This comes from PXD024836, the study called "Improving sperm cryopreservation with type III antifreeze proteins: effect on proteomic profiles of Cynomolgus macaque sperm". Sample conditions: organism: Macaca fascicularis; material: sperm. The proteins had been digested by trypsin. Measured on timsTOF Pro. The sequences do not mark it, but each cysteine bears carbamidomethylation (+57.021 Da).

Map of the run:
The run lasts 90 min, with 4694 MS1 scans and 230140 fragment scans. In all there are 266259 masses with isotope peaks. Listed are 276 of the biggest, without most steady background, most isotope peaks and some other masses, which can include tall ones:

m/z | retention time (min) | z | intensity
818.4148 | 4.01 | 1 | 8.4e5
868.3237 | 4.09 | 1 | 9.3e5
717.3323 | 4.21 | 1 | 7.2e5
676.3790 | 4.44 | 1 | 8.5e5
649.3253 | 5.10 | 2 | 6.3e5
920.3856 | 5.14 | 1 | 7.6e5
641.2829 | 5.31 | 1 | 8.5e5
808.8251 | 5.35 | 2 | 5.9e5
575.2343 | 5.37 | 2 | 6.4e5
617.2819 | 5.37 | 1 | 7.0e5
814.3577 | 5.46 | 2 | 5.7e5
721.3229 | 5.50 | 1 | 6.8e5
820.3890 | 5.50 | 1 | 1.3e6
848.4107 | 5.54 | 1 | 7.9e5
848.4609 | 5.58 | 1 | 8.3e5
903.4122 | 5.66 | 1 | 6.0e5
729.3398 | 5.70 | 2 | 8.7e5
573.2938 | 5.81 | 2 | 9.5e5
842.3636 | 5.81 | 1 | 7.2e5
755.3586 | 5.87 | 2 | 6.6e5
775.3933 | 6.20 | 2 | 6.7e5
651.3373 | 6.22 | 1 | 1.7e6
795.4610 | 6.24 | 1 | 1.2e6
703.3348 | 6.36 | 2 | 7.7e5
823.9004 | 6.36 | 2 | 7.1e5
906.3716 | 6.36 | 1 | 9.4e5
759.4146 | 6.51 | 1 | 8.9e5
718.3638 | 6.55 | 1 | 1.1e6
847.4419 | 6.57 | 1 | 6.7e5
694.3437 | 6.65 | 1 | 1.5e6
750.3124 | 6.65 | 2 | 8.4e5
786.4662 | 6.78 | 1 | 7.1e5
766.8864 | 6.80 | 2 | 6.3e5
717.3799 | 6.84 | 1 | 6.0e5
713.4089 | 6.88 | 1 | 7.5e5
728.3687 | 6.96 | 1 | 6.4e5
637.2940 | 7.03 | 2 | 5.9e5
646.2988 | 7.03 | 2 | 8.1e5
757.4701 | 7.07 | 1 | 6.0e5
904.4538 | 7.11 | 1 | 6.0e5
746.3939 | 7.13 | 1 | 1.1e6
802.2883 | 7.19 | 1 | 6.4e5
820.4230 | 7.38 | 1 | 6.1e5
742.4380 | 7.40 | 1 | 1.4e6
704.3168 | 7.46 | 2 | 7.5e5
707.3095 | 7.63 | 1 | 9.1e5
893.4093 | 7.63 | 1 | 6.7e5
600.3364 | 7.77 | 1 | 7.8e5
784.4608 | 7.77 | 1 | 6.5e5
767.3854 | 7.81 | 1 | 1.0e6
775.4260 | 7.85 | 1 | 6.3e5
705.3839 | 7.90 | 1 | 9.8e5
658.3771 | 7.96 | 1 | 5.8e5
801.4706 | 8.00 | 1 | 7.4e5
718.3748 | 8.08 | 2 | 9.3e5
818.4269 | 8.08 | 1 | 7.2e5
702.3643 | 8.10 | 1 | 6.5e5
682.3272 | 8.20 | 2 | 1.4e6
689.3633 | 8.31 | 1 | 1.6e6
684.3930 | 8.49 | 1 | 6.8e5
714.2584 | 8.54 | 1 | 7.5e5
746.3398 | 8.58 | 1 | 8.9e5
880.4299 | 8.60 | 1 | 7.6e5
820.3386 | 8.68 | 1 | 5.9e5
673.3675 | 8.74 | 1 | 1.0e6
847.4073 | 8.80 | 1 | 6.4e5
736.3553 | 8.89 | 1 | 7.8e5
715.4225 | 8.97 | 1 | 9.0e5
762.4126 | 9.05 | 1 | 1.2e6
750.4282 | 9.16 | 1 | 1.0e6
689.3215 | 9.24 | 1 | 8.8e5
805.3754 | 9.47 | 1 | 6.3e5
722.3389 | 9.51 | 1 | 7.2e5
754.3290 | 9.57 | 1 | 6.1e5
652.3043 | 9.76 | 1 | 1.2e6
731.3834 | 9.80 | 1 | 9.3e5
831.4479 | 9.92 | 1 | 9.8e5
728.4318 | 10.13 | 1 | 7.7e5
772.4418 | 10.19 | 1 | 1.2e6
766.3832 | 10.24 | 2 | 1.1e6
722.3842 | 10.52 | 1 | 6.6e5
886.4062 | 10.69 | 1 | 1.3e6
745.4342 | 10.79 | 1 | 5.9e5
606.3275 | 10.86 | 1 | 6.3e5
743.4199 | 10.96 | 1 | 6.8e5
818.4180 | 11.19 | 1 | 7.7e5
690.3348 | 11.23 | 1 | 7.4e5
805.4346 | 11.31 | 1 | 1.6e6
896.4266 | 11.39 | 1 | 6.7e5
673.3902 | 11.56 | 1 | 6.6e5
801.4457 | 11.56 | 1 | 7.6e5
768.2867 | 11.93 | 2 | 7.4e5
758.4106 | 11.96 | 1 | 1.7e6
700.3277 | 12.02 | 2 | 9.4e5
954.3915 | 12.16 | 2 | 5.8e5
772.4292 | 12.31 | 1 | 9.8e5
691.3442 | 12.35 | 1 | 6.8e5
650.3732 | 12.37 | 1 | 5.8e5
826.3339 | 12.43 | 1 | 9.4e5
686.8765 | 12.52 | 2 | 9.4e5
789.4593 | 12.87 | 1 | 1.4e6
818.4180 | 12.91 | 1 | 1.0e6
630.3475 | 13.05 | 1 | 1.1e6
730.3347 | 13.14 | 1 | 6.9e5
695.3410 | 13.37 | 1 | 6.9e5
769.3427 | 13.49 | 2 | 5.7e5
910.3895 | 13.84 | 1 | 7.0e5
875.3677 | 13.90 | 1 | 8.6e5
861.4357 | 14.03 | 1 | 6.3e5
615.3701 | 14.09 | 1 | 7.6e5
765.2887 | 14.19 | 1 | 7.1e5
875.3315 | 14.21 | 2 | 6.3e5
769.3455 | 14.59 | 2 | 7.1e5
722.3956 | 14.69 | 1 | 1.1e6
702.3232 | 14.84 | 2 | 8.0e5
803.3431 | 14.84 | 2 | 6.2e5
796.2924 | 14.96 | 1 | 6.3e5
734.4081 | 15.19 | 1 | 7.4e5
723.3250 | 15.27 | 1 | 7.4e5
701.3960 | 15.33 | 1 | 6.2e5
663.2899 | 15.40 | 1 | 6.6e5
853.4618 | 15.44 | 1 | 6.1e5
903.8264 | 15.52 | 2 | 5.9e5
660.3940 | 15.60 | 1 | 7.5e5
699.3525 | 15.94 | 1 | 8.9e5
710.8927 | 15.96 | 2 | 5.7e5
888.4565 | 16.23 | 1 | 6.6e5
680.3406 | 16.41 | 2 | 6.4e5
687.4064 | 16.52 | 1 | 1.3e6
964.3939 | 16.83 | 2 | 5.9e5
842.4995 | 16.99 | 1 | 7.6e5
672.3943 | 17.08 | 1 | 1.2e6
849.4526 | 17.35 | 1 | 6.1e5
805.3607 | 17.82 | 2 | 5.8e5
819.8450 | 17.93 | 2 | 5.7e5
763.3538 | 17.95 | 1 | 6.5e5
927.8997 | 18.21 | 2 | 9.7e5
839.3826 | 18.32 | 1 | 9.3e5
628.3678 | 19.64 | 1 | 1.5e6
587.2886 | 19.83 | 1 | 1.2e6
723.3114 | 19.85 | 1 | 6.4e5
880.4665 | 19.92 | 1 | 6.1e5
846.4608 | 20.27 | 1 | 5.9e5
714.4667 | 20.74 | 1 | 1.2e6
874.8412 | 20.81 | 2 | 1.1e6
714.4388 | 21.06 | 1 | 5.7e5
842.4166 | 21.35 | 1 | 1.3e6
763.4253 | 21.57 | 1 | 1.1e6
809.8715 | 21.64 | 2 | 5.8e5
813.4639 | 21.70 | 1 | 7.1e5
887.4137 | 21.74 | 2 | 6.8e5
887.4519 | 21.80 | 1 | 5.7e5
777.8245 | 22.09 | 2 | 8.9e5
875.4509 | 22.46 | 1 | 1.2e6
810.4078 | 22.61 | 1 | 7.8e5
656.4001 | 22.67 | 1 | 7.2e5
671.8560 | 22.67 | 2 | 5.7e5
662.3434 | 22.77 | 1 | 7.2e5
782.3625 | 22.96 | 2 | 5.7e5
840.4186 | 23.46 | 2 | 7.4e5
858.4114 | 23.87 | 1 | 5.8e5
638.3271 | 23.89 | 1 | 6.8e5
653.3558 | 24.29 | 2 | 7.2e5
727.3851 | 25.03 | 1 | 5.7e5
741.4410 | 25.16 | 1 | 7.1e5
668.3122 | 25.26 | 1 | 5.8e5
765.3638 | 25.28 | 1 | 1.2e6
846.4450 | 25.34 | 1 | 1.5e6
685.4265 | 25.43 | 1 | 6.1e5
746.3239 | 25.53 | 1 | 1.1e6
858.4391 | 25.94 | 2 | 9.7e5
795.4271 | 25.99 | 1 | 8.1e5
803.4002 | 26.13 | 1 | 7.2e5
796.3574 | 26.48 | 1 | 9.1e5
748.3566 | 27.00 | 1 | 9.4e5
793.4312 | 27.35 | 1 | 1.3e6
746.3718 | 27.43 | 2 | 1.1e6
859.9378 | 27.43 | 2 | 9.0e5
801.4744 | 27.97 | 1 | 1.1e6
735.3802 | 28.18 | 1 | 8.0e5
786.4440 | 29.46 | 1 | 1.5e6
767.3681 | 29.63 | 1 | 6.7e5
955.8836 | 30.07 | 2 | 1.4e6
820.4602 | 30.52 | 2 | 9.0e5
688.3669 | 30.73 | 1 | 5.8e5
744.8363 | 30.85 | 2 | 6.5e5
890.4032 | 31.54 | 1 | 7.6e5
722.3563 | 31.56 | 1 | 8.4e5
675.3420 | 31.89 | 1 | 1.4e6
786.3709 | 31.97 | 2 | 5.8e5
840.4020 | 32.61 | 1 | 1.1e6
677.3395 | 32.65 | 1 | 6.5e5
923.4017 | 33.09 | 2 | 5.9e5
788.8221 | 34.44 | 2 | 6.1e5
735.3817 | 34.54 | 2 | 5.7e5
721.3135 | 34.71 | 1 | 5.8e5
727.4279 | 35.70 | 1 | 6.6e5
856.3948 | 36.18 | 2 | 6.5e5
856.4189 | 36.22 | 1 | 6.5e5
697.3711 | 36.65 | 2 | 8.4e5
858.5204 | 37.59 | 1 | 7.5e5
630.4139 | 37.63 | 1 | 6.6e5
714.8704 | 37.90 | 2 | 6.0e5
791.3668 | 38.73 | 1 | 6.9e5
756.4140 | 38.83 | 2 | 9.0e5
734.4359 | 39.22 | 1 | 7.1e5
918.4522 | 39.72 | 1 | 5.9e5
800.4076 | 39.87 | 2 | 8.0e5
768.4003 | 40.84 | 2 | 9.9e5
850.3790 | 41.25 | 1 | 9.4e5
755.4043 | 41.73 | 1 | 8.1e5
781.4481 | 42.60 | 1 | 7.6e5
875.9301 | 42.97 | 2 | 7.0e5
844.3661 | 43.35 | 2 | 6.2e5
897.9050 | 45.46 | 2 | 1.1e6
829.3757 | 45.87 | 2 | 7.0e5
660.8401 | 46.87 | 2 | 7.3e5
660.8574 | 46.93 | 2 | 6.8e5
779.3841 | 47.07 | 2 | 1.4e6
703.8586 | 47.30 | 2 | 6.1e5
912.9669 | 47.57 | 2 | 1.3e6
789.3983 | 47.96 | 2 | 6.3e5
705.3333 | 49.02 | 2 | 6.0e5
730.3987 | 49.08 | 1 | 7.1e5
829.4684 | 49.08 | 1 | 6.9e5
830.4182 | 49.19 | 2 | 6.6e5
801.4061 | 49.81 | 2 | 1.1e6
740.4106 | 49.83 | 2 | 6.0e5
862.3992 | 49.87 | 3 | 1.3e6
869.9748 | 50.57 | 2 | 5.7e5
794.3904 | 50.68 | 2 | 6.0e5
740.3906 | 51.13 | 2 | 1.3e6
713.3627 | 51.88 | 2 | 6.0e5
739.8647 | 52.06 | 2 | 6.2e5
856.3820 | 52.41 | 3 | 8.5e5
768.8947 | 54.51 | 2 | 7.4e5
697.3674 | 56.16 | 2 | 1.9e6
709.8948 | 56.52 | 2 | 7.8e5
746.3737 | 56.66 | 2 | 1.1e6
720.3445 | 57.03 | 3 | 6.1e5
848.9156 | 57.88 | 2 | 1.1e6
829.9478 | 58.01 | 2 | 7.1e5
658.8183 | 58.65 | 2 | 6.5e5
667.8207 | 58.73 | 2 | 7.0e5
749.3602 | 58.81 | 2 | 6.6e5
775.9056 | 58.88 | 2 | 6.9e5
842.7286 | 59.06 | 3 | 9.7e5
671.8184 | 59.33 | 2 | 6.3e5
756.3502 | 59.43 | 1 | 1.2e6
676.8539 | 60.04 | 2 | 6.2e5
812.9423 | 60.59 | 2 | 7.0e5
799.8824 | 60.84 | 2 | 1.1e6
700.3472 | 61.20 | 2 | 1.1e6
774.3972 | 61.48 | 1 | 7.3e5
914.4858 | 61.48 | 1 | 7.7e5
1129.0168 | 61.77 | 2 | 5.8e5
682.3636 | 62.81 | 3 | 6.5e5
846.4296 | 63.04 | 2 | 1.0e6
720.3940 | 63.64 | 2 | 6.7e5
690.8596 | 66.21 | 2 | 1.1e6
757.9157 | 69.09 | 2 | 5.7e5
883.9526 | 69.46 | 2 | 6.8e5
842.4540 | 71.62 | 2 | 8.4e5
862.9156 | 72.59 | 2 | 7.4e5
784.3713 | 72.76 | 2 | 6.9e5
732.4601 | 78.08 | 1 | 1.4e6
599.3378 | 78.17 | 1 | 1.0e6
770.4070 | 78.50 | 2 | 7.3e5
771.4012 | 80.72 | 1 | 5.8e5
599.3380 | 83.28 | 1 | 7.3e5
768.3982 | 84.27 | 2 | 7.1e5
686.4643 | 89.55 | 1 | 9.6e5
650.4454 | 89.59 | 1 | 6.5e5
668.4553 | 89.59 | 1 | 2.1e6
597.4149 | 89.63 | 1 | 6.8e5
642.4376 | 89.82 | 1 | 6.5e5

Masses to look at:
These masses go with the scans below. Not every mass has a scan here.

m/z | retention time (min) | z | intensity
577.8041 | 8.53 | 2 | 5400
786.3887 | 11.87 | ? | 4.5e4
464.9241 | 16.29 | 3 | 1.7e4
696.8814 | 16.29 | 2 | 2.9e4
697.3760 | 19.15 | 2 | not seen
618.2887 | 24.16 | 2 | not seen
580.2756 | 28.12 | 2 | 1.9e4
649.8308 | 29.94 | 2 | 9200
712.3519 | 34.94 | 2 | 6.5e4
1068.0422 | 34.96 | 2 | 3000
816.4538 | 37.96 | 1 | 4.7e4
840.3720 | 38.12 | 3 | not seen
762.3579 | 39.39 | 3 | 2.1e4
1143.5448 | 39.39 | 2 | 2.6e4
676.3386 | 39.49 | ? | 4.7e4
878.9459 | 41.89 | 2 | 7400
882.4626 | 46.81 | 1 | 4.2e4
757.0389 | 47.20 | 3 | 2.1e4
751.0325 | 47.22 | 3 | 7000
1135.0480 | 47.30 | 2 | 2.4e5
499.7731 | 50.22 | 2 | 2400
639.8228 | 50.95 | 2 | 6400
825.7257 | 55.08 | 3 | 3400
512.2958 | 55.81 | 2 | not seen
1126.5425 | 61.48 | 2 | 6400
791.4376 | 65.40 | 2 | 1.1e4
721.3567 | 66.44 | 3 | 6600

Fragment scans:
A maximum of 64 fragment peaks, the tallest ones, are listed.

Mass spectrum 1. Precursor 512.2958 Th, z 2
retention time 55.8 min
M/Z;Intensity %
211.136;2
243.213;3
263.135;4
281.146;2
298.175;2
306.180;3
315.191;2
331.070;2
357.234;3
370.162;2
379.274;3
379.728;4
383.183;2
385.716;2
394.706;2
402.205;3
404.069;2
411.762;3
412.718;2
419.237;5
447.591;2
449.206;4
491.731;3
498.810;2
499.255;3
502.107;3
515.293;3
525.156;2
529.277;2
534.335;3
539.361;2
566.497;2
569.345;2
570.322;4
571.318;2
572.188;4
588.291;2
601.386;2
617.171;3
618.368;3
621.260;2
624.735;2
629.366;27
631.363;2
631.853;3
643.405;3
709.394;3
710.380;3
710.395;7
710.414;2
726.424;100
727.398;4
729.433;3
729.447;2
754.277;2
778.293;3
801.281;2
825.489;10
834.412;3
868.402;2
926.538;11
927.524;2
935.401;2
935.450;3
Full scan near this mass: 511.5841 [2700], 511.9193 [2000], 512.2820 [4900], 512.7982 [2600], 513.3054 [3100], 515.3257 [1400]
Possible identities:
- PTVPPLPFR (almost certain)
Fragment matches:
298.18: b3
315.19: y5++
402.21: y3-NH3
419.24: y3
515.29: y4-NH3
629.37: y5
709.39: y6-NH3
726.42: y6
825.49: y7
926.54: y8

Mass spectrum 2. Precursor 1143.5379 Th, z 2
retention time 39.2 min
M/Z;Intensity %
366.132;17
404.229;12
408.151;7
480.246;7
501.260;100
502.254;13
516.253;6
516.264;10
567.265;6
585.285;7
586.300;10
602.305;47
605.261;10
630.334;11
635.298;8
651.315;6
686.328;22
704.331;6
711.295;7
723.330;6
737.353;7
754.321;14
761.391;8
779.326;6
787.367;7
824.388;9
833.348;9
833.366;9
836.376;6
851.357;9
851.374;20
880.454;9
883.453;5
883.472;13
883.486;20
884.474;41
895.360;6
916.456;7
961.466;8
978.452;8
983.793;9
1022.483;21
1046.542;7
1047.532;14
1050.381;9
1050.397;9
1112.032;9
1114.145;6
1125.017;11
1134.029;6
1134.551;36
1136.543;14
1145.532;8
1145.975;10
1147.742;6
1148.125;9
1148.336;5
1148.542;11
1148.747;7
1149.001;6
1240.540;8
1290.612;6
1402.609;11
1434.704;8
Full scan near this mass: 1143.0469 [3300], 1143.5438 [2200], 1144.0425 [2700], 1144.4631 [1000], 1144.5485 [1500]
Possible identities:
- ELATTSTM(ox)PYQYPALTPEQK with an M+1 precursor (more likely than not)
- ELATTSTM(ox)PYQ(deam)YPALTPEQK (less likely)
Fragment matches under the best match:
501.26: y4
516.26: b5
585.29: b6-H2O
602.31: y5
686.33: b7-H2O
704.33: b7
833.37: b8-H2O
851.37: b8
883.49: y8
1046.54: y9
1134.03: precursor-H2O++
1134.55: precursor-NH3++
1402.61: b12
1434.70: y12

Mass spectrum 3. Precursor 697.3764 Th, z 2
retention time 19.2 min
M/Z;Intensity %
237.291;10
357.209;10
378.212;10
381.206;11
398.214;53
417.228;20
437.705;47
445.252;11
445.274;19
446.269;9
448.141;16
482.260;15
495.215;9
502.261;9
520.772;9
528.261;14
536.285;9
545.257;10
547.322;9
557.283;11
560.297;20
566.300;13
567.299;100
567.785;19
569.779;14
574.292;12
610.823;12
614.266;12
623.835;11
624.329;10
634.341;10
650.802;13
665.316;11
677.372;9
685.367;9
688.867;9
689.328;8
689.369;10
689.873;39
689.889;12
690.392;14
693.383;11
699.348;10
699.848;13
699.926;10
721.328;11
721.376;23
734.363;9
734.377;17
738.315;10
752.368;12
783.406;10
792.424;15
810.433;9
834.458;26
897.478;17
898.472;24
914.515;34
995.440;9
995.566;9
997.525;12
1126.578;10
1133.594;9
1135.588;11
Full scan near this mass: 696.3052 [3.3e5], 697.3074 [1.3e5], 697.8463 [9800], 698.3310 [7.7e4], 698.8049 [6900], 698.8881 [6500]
Possible identities:
- FIHVSHLN(deam)ANIK (almost certain)
Fragment matches:
357.21: y3-NH3
398.21: b3
445.27: y4
502.26: b9-NH3++
560.30: y5
566.30: b5-H2O
567.30: y10++
567.79: b10++
623.84: y11++
624.33: b11++
688.87: precursor-NH3++
689.37: precursor-NH3++ isotope
693.38: a6
721.38: b6
810.43: y7
834.46: b7
897.48: y8
1133.59: y10

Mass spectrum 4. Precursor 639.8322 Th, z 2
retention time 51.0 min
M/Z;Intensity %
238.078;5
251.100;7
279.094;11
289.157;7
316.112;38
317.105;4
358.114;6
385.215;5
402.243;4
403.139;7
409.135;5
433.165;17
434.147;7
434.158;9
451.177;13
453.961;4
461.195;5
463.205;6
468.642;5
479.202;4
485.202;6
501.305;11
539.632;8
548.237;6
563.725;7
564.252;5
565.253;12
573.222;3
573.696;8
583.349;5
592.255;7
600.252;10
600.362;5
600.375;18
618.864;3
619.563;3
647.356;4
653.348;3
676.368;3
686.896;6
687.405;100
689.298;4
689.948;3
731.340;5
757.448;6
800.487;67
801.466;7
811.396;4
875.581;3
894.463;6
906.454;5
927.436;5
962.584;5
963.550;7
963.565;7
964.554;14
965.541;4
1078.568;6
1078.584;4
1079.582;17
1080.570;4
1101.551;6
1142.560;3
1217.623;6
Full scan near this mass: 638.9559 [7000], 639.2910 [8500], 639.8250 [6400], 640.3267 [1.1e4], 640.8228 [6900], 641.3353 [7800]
Possible identities:
- AEDYLSVVLNR (almost certain)
Fragment matches:
251.10: internal-DY-CO
279.09: internal-DY
289.16: y2
316.11: b3
385.22: y3-NH3
402.24: y3
501.31: y4
583.35: y5-NH3
592.26: b5
600.38: y5
687.41: y6
800.49: y7
963.57: y8
1078.58: y9

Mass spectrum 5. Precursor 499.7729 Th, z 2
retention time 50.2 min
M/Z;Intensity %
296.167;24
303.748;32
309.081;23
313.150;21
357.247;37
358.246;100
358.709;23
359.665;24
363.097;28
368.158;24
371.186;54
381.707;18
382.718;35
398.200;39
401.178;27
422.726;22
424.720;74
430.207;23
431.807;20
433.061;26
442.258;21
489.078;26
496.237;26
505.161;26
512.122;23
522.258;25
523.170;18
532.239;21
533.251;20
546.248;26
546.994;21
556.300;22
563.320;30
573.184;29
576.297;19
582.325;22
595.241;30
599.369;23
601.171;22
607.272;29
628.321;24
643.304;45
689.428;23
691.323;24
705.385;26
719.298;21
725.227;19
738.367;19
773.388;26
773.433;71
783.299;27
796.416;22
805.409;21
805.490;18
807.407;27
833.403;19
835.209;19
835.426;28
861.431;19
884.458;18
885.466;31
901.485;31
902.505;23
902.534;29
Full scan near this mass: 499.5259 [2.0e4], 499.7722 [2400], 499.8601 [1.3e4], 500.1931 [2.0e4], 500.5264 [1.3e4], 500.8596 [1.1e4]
Possible identities:
- PQSSLEPLK (more likely than not)
Fragment matches:
313.15: b3
357.25: y3
496.24: b5-NH3
599.37: y5
773.43: y7
884.46: y8-NH3
901.49: y8

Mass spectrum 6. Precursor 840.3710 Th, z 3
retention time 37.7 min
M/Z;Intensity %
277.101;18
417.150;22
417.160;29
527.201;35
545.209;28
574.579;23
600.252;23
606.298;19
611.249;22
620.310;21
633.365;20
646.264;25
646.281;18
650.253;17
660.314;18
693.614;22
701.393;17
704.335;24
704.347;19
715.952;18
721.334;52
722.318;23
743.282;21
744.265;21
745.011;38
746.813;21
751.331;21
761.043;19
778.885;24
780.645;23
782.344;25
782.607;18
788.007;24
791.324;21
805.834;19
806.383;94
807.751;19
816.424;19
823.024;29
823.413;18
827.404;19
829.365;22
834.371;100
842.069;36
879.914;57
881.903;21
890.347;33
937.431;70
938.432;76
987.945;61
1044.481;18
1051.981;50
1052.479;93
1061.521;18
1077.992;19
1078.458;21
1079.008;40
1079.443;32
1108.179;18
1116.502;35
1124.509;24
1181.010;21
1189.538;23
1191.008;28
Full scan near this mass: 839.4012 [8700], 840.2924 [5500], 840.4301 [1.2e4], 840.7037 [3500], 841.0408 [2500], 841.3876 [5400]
Possible identities:
- GTEEQTDFGLSDAHQSDGLNLER (almost certain)
Fragment matches:
417.16: b4
527.20: b5-H2O
545.21: b5
620.31: y11++
646.26: b6
701.39: y6
721.33: y13++
743.28: b7-H2O
744.27: b7-NH3
806.38: y15++
816.42: y7
834.37: precursor-H2O+++
879.91: y16++
890.35: b8-H2O
937.43: y17++
987.95: y18++
1051.98: y19++
1052.48: y19++ isotope
1078.46: b10
1116.50: y20++
1181.01: y21++

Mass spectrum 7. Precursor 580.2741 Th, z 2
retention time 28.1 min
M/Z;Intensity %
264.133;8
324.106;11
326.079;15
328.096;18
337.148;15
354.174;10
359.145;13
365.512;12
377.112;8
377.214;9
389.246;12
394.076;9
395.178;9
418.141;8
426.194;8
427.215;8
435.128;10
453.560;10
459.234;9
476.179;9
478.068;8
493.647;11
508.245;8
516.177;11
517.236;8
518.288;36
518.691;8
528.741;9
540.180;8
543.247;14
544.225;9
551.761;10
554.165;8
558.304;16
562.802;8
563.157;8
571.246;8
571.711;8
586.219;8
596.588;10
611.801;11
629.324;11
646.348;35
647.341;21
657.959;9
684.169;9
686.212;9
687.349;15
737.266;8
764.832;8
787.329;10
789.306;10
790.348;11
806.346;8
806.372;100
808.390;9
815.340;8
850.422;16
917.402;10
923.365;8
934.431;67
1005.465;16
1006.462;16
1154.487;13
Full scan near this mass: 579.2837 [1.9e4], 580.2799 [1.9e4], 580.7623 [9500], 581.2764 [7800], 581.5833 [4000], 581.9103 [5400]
Possible identities:
- GPAQCQETIR (almost certain)
Fragment matches:
337.15: b4-NH3
354.17: b4
389.25: y3
395.18: y6-NH3++
518.29: y4
543.25: y9-NH3++
551.76: y9++
629.32: y5-NH3
646.35: y5
806.37: y6
917.40: y7-NH3
934.43: y7
1005.47: y8
1006.46: y8 isotope

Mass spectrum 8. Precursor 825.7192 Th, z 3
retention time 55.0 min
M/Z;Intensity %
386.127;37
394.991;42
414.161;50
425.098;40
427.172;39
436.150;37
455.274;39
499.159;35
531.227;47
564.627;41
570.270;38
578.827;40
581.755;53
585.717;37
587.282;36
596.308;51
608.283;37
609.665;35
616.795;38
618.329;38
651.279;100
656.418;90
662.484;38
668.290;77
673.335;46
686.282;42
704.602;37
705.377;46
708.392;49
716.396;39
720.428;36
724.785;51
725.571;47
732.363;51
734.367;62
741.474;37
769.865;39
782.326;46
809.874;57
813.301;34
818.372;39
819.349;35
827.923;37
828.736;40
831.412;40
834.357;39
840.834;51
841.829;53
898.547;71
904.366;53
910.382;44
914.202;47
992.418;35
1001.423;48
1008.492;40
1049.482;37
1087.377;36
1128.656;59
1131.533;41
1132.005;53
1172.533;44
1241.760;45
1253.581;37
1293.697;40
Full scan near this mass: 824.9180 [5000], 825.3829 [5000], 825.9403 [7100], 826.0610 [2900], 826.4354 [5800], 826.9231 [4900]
Possible identities:
- LTDMERGEEEEEEELITVVPK (highly likely)
Fragment matches:
531.23: b9++
578.83: y10++
651.28: b11-H2O++
656.42: y6
724.79: b12++
898.55: y8
910.38: b15++
1172.53: y20-H2O++

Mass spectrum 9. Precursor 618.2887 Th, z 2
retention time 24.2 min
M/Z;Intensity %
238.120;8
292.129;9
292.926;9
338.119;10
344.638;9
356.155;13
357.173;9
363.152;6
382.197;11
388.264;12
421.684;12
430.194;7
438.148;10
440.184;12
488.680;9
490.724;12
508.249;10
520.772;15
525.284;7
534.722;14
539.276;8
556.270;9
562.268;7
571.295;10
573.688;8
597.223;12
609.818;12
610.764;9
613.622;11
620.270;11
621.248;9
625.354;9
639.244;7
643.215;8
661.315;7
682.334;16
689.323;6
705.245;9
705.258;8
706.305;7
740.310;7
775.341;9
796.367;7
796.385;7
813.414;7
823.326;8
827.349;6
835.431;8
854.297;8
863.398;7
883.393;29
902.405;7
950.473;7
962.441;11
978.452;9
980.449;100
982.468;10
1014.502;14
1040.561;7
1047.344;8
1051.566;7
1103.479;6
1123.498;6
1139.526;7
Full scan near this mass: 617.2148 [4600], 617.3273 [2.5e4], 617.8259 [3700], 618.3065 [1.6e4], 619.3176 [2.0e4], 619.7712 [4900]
Possible identities:
- PSAPSSFYSHR (more likely than not)
Fragment matches:
490.72: y8++
562.27: y4
796.37: y6
883.39: y7
962.44: y8-H2O
980.45: y8

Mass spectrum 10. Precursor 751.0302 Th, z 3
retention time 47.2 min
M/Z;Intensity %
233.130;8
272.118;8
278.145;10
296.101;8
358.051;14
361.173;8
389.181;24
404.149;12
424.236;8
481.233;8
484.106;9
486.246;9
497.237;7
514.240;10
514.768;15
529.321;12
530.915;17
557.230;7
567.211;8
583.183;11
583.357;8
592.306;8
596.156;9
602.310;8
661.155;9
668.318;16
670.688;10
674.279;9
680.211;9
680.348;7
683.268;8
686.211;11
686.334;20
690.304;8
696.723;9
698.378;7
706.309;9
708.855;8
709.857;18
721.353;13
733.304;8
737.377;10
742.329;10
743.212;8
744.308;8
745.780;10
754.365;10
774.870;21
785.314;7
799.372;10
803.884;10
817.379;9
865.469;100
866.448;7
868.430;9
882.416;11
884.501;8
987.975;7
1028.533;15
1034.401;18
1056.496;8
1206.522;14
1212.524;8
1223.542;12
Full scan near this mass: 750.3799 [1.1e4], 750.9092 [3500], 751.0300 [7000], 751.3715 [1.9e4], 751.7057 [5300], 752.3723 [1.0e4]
Possible identities: no reliable match

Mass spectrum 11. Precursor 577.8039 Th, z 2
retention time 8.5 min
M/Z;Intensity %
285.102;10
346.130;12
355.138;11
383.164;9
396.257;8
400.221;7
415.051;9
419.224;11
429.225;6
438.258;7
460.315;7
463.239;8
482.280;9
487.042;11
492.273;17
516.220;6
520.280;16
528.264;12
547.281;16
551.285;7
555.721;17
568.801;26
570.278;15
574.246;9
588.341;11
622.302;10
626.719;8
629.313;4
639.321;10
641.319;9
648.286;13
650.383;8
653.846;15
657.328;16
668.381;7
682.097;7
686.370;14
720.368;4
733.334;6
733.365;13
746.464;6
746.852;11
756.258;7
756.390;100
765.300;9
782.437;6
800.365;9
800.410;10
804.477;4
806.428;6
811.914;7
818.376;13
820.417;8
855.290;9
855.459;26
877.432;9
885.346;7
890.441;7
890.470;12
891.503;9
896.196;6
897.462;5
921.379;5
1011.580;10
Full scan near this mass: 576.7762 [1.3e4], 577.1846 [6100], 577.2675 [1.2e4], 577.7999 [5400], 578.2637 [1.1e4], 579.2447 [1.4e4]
Possible identities:
- EGLVVHTNTGK (almost certain)
Fragment matches:
419.22: y4
520.28: y5
568.80: precursor-H2O++
639.32: y6-H2O
657.33: y6
756.39: y7
855.46: y8

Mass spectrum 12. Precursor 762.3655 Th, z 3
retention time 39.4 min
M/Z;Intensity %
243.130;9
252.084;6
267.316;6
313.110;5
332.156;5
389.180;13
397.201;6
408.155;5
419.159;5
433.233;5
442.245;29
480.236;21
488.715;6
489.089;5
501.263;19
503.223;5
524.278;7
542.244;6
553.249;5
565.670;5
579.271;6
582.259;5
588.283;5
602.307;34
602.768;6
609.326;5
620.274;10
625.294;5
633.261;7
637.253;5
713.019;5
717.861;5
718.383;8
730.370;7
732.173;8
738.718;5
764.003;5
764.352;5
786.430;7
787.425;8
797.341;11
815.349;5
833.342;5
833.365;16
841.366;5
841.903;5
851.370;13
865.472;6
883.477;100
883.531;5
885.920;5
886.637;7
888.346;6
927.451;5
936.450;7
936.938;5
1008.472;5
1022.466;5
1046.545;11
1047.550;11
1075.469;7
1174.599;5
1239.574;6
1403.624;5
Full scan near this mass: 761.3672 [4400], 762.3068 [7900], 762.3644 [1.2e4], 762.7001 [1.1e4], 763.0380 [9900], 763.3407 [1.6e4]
Possible identities:
- ELATTSTM(ox)PYQYPALTPEQK (highly likely)
Fragment matches:
243.13: b2
332.16: internal-YPA
389.18: internal-PYQ
397.20: b4-H2O
408.16: internal-M(ox)PY
442.25: y8++
501.26: y4
602.31: y5
717.86: y12++
786.43: y7
833.37: b8-H2O
841.90: y14++
851.37: b8
865.47: y8-H2O
883.48: y8
1046.55: y9
1047.55: y9 isotope
1174.60: y10

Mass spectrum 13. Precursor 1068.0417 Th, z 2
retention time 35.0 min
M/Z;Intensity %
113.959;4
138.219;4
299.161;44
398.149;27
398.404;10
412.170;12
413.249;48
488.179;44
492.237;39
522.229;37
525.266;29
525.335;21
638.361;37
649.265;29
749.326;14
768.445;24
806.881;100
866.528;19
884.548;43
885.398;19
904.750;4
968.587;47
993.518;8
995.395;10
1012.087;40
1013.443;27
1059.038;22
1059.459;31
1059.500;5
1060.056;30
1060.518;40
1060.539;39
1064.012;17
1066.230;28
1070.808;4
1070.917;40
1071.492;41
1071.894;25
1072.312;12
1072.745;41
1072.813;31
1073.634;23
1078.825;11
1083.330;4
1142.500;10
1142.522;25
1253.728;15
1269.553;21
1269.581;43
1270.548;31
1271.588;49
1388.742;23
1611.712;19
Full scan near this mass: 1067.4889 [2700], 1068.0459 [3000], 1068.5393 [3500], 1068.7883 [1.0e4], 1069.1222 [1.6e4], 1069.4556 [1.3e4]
Possible identities:
- ILGQIELVQQQHVEDEEK (highly likely)
Fragment matches:
525.34: b5
649.27: y5
866.53: b8
885.40: y7
1013.44: y8
1059.04: precursor-H2O++
1269.58: y10

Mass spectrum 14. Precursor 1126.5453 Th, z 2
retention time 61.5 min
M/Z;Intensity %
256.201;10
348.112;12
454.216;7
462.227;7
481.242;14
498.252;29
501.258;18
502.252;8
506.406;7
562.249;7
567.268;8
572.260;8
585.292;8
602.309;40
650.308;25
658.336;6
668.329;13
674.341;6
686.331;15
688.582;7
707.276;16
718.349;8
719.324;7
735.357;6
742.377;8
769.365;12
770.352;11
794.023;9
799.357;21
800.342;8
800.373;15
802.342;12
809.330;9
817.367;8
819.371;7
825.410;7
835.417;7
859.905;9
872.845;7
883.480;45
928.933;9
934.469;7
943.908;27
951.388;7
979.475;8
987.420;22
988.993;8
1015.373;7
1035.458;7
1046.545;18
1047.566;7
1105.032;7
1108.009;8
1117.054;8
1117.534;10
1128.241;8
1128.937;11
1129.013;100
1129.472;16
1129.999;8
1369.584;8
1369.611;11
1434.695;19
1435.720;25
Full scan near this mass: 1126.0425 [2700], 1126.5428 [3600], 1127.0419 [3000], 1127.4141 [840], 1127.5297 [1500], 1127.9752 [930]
Possible identities: unknown

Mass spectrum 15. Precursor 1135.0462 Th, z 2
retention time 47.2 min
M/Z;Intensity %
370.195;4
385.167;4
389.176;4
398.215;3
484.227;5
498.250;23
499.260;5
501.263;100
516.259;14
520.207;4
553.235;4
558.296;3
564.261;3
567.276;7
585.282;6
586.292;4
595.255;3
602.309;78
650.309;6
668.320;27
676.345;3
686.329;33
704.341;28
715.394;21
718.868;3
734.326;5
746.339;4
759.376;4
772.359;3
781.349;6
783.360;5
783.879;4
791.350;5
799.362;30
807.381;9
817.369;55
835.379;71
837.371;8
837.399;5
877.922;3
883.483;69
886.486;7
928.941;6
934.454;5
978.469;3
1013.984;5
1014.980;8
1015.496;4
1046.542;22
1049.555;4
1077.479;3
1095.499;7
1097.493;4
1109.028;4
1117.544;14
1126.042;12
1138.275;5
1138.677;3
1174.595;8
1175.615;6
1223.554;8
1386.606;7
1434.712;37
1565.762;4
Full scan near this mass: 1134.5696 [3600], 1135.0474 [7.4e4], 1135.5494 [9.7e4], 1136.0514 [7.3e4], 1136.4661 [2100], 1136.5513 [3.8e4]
Relative to scan 12, the neutral mass is about 16.00 Da lighter. Shared peaks include scan 12's y4, y5, y8, y9 and y10. Moved by the same mass: scan 12's b8 to 835.38.
Possible identities:
- ELATTSTMPYQYPALTPEQK (almost certain)
Fragment matches:
389.18: internal-PYQ
498.25: b5-H2O
501.26: y4
516.26: b5
585.28: b6-H2O
602.31: y5
676.35: a7
686.33: b7-H2O
704.34: b7
715.39: y6
807.38: a8
817.37: b8-H2O
835.38: b8
883.48: y8
978.47: y17++
1013.98: y18++
1046.54: y9
1077.48: b10-H2O
1095.50: b10
1126.04: precursor-H2O++
1174.60: y10
1223.55: b11
1386.61: b12
1434.71: y12
1565.76: y13

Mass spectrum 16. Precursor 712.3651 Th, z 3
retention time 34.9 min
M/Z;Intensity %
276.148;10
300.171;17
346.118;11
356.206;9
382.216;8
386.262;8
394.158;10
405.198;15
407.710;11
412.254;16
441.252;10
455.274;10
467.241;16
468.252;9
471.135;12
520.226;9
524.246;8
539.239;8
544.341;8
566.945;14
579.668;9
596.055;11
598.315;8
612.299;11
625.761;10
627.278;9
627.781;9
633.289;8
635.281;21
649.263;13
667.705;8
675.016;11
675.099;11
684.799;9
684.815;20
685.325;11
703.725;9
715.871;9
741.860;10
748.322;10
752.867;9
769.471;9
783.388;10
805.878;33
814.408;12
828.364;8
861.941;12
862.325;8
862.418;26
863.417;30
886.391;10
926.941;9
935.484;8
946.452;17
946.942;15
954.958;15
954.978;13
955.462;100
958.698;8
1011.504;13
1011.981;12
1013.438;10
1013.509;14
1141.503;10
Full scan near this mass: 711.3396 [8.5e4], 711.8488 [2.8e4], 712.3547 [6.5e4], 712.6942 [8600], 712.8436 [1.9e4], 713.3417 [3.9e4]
Possible identities:
- ILGQIELVQQQHVEDEEK (almost certain)
Fragment matches:
276.15: y2
405.20: y3
412.25: b4
520.23: y4
635.28: y10++
649.26: y5
684.82: y11++
748.32: y6
805.88: y13++
862.42: y14++
946.45: y16-NH3++
954.98: y16++
1011.50: y17++
1013.44: y8
1141.50: y9

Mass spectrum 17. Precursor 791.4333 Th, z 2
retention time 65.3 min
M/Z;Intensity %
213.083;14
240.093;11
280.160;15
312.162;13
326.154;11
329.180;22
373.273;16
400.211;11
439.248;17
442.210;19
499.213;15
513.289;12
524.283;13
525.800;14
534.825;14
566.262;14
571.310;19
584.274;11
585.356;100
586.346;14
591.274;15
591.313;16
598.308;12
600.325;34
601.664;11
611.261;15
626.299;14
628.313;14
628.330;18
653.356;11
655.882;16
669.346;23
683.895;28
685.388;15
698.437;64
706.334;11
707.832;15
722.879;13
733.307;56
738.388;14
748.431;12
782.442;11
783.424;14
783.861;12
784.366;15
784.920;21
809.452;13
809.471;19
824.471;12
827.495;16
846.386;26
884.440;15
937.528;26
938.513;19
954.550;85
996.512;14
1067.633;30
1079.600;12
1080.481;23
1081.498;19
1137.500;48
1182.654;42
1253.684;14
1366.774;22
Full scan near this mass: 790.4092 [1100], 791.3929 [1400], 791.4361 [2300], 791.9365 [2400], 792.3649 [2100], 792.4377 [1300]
Possible identities:
- SQLADLQQLPDILK (almost certain)
Fragment matches:
329.18: b3
373.27: y3
400.21: b4
439.25: internal-LPDI
585.36: y5
600.33: a6
628.33: b6
683.90: y12++
698.44: y6
782.44: precursor-H2O++
809.47: y7-NH3
884.44: b8
937.53: y8-NH3
954.55: y8
1067.63: y9
1182.65: y10
1253.68: y11
1366.77: y12

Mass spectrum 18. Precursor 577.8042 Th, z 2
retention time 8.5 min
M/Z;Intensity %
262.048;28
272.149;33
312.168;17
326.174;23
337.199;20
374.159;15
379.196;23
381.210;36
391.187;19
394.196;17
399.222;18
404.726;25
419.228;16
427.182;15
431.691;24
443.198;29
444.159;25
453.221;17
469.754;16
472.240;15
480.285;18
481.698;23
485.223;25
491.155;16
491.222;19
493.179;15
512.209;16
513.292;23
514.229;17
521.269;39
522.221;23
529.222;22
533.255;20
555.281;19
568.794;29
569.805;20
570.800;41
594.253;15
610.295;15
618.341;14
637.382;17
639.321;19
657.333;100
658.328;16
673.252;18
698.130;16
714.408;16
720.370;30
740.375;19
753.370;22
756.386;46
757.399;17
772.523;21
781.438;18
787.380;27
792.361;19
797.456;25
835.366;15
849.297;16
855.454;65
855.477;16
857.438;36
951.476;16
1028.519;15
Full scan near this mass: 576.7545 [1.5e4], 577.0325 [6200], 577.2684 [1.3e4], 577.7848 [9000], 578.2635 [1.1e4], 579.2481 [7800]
The same precursor as scan 11 and at about the same time. Recurring here: that scan's y4, y6, y7 and y8.
Possible identities:
- EGLVVHTNTGK (almost certain)
Fragment matches:
381.21: b4-H2O
399.22: b4
419.23: y4
480.29: b5-H2O
513.29: y10++
639.32: y6-H2O
657.33: y6
756.39: y7
855.48: y8
951.48: b9

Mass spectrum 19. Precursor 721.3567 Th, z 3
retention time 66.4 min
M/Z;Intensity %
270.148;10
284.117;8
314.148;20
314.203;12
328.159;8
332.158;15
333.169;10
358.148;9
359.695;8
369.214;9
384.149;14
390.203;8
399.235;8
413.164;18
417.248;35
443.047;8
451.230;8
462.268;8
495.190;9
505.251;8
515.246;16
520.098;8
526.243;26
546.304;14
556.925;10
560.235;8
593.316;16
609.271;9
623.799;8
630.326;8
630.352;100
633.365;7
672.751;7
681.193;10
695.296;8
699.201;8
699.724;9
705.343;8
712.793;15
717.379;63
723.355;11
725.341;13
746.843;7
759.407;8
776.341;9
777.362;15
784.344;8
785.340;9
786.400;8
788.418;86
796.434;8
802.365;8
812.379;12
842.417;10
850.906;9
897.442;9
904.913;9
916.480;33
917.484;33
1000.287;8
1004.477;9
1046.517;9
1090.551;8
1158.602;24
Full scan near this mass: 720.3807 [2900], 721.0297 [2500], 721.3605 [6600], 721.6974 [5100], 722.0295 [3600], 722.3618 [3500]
Possible identities:
- MSLIFEPADLEQASPATVSR (highly likely)
Fragment matches:
314.15: b3-H2O
314.20: internal-SLI
332.16: b3
413.16: internal-EPAD
462.27: y4
526.24: internal-PADLE
630.35: y6
717.38: y7
777.36: y15-NH3++
788.42: y8
850.91: y16-NH3++
916.48: y9
917.48: y9 isotope
1004.48: b9
1158.60: y11

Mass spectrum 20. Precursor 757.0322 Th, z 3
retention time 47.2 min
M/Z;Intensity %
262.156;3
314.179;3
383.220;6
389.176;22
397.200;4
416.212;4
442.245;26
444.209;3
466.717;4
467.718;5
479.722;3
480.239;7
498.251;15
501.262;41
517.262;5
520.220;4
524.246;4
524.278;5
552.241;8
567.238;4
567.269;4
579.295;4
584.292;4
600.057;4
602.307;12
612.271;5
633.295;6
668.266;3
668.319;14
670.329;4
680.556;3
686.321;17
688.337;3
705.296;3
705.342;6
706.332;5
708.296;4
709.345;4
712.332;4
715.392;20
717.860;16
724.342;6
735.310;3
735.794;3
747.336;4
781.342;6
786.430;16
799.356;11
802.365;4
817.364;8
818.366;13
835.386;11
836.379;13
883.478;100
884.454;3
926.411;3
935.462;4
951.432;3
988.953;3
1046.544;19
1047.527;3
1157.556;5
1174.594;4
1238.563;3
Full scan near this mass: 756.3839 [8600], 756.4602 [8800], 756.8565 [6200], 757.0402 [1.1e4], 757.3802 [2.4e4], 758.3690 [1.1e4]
Same neutral mass as scan 15, at another charge and at about the same time. Recurring here: that scan's b8, y4, y5, y6, y8, y9 and y10.
Possible identities:
- ELATTSTMPYQYPALTPEQK (highly likely)
Fragment matches:
389.18: internal-PYQ
397.20: b4-H2O
442.25: y8++
498.25: b5-H2O
501.26: y4
520.22: internal-MPYQ
552.24: internal-PYQY
579.30: y10-NH3++
584.29: y5-H2O
602.31: y5
686.32: b7-H2O
709.35: y12-NH3++
715.39: y6
717.86: y12++
786.43: y7
817.36: b8-H2O
835.39: b8
883.48: y8
1046.54: y9
1174.59: y10

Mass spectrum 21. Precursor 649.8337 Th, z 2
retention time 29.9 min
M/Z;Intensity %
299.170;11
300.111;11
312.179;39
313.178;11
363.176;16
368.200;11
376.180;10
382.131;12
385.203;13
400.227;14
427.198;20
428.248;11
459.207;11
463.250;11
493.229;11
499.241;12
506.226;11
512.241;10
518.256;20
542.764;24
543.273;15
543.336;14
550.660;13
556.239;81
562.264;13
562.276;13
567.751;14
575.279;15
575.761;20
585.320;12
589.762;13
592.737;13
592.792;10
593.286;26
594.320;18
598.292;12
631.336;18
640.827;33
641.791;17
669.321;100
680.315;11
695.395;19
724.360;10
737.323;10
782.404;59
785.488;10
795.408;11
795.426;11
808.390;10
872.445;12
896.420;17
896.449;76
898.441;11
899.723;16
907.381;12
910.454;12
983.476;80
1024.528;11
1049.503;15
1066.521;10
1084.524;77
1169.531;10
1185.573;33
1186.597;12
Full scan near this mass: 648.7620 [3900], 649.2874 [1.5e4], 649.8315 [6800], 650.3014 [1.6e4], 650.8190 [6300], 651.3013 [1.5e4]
Possible identities:
- ITTSNLIEDHR (almost certain)
Fragment matches:
382.13: internal-EDH
385.20: b4-H2O
427.20: y3
428.25: internal-SNLI
499.24: b5-H2O
542.76: y9++
556.24: y4
593.29: y10++
640.83: precursor-H2O++
669.32: y5
782.40: y6
896.45: y7
983.48: y8
1066.52: y9-H2O
1084.52: y9
1185.57: y10

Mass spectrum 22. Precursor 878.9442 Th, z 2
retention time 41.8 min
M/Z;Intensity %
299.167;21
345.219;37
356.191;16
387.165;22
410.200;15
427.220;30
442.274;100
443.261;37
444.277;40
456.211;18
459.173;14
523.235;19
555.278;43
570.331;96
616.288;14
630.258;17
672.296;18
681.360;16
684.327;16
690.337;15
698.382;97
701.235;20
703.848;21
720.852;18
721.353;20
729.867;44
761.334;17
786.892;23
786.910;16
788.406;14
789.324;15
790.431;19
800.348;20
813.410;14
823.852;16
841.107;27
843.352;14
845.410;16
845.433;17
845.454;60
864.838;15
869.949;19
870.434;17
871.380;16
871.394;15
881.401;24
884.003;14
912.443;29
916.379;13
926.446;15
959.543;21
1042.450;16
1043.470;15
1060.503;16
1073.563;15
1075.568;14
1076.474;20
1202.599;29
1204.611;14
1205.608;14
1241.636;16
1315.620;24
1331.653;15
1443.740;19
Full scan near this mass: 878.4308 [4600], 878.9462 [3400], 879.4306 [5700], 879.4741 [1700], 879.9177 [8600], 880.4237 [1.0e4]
Possible identities:
- NAIQQEDLFQQPGLR (almost certain)
Fragment matches:
299.17: b3
345.22: y3
410.20: b4-NH3
427.22: b4
442.27: y4
555.28: b5
570.33: y5
681.36: y6-NH3
684.33: b6
698.38: y6
720.85: y12-H2O++
721.35: y12-NH3++
729.87: y12++
813.41: y14-NH3++
845.45: y7
869.95: precursor-H2O++
870.43: precursor-NH3++
912.44: b8
1073.56: y9
1202.60: y10
1315.62: b11

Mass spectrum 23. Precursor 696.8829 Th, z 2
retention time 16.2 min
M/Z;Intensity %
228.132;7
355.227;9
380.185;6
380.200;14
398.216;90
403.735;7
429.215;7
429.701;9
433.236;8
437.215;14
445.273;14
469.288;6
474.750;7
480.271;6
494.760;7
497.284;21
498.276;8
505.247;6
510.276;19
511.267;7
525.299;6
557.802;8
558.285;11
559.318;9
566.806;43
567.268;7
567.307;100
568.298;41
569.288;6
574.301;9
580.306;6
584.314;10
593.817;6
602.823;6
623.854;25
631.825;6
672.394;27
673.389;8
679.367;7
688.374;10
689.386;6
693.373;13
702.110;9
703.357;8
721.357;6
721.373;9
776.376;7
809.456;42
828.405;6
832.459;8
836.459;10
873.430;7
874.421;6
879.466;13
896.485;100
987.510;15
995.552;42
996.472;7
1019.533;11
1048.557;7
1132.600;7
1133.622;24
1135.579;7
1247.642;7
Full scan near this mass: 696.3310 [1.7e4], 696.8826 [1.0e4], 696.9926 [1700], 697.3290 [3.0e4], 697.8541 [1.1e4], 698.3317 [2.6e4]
Relative to scan 3, this peptide measures about 0.99 Da lighter. Recurring here: scan 3's b3, b6 and y4. Moved by the same mass, divided by the ion's charge: that scan's y5 to 559.32, y7 to 809.46, y8 to 896.49, y10 to 1132.60, y10++ to 566.81.
Possible identities:
- FIHVSHLNANIK (almost certain)
Fragment matches:
228.13: internal-LN
380.20: b3-H2O
398.22: b3
445.27: y4
469.29: a4
474.75: b8++
497.28: b4
498.28: y9++
510.28: b9++
557.80: y10-H2O++
558.29: b10-H2O++
559.32: y5
566.81: y10++
584.31: b5
672.39: y6
688.37: precursor-NH3++
693.37: a6
703.36: b6-H2O
721.37: b6
809.46: y7
879.47: y8-NH3
896.49: y8
995.55: y9
1019.53: b9
1132.60: y10

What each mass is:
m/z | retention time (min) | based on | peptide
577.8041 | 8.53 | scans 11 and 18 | EGLVVHTNTGK
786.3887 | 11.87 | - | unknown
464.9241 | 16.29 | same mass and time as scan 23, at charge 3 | FIHVSHLNANIK
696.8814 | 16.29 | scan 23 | FIHVSHLNANIK
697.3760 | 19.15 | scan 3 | FIHVSHLN(deam)ANIK
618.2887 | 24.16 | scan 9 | PSAPSSFYSHR (uncertain)
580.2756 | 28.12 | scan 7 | GPAQCQETIR
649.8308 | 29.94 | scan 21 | ITTSNLIEDHR
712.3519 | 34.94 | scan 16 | ILGQIELVQQQHVEDEEK
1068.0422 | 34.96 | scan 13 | ILGQIELVQQQHVEDEEK
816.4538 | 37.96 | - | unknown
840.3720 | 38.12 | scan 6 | GTEEQTDFGLSDAHQSDGLNLER
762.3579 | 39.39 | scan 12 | ELATTSTM(ox)PYQYPALTPEQK
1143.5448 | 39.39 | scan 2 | ELATTSTM(ox)PYQYPALTPEQK with an M+1 precursor (uncertain)
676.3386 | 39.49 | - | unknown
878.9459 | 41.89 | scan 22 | NAIQQEDLFQQPGLR
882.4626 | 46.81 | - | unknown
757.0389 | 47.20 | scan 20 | ELATTSTMPYQYPALTPEQK
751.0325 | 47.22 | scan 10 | unknown
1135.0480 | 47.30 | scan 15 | ELATTSTMPYQYPALTPEQK
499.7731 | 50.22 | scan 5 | PQSSLEPLK (uncertain)
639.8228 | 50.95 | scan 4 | AEDYLSVVLNR
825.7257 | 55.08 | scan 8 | LTDMERGEEEEEEELITVVPK
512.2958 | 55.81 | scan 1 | PTVPPLPFR
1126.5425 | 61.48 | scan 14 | unknown
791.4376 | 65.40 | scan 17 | SQLADLQQLPDILK
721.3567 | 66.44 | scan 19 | MSLIFEPADLEQASPATVSR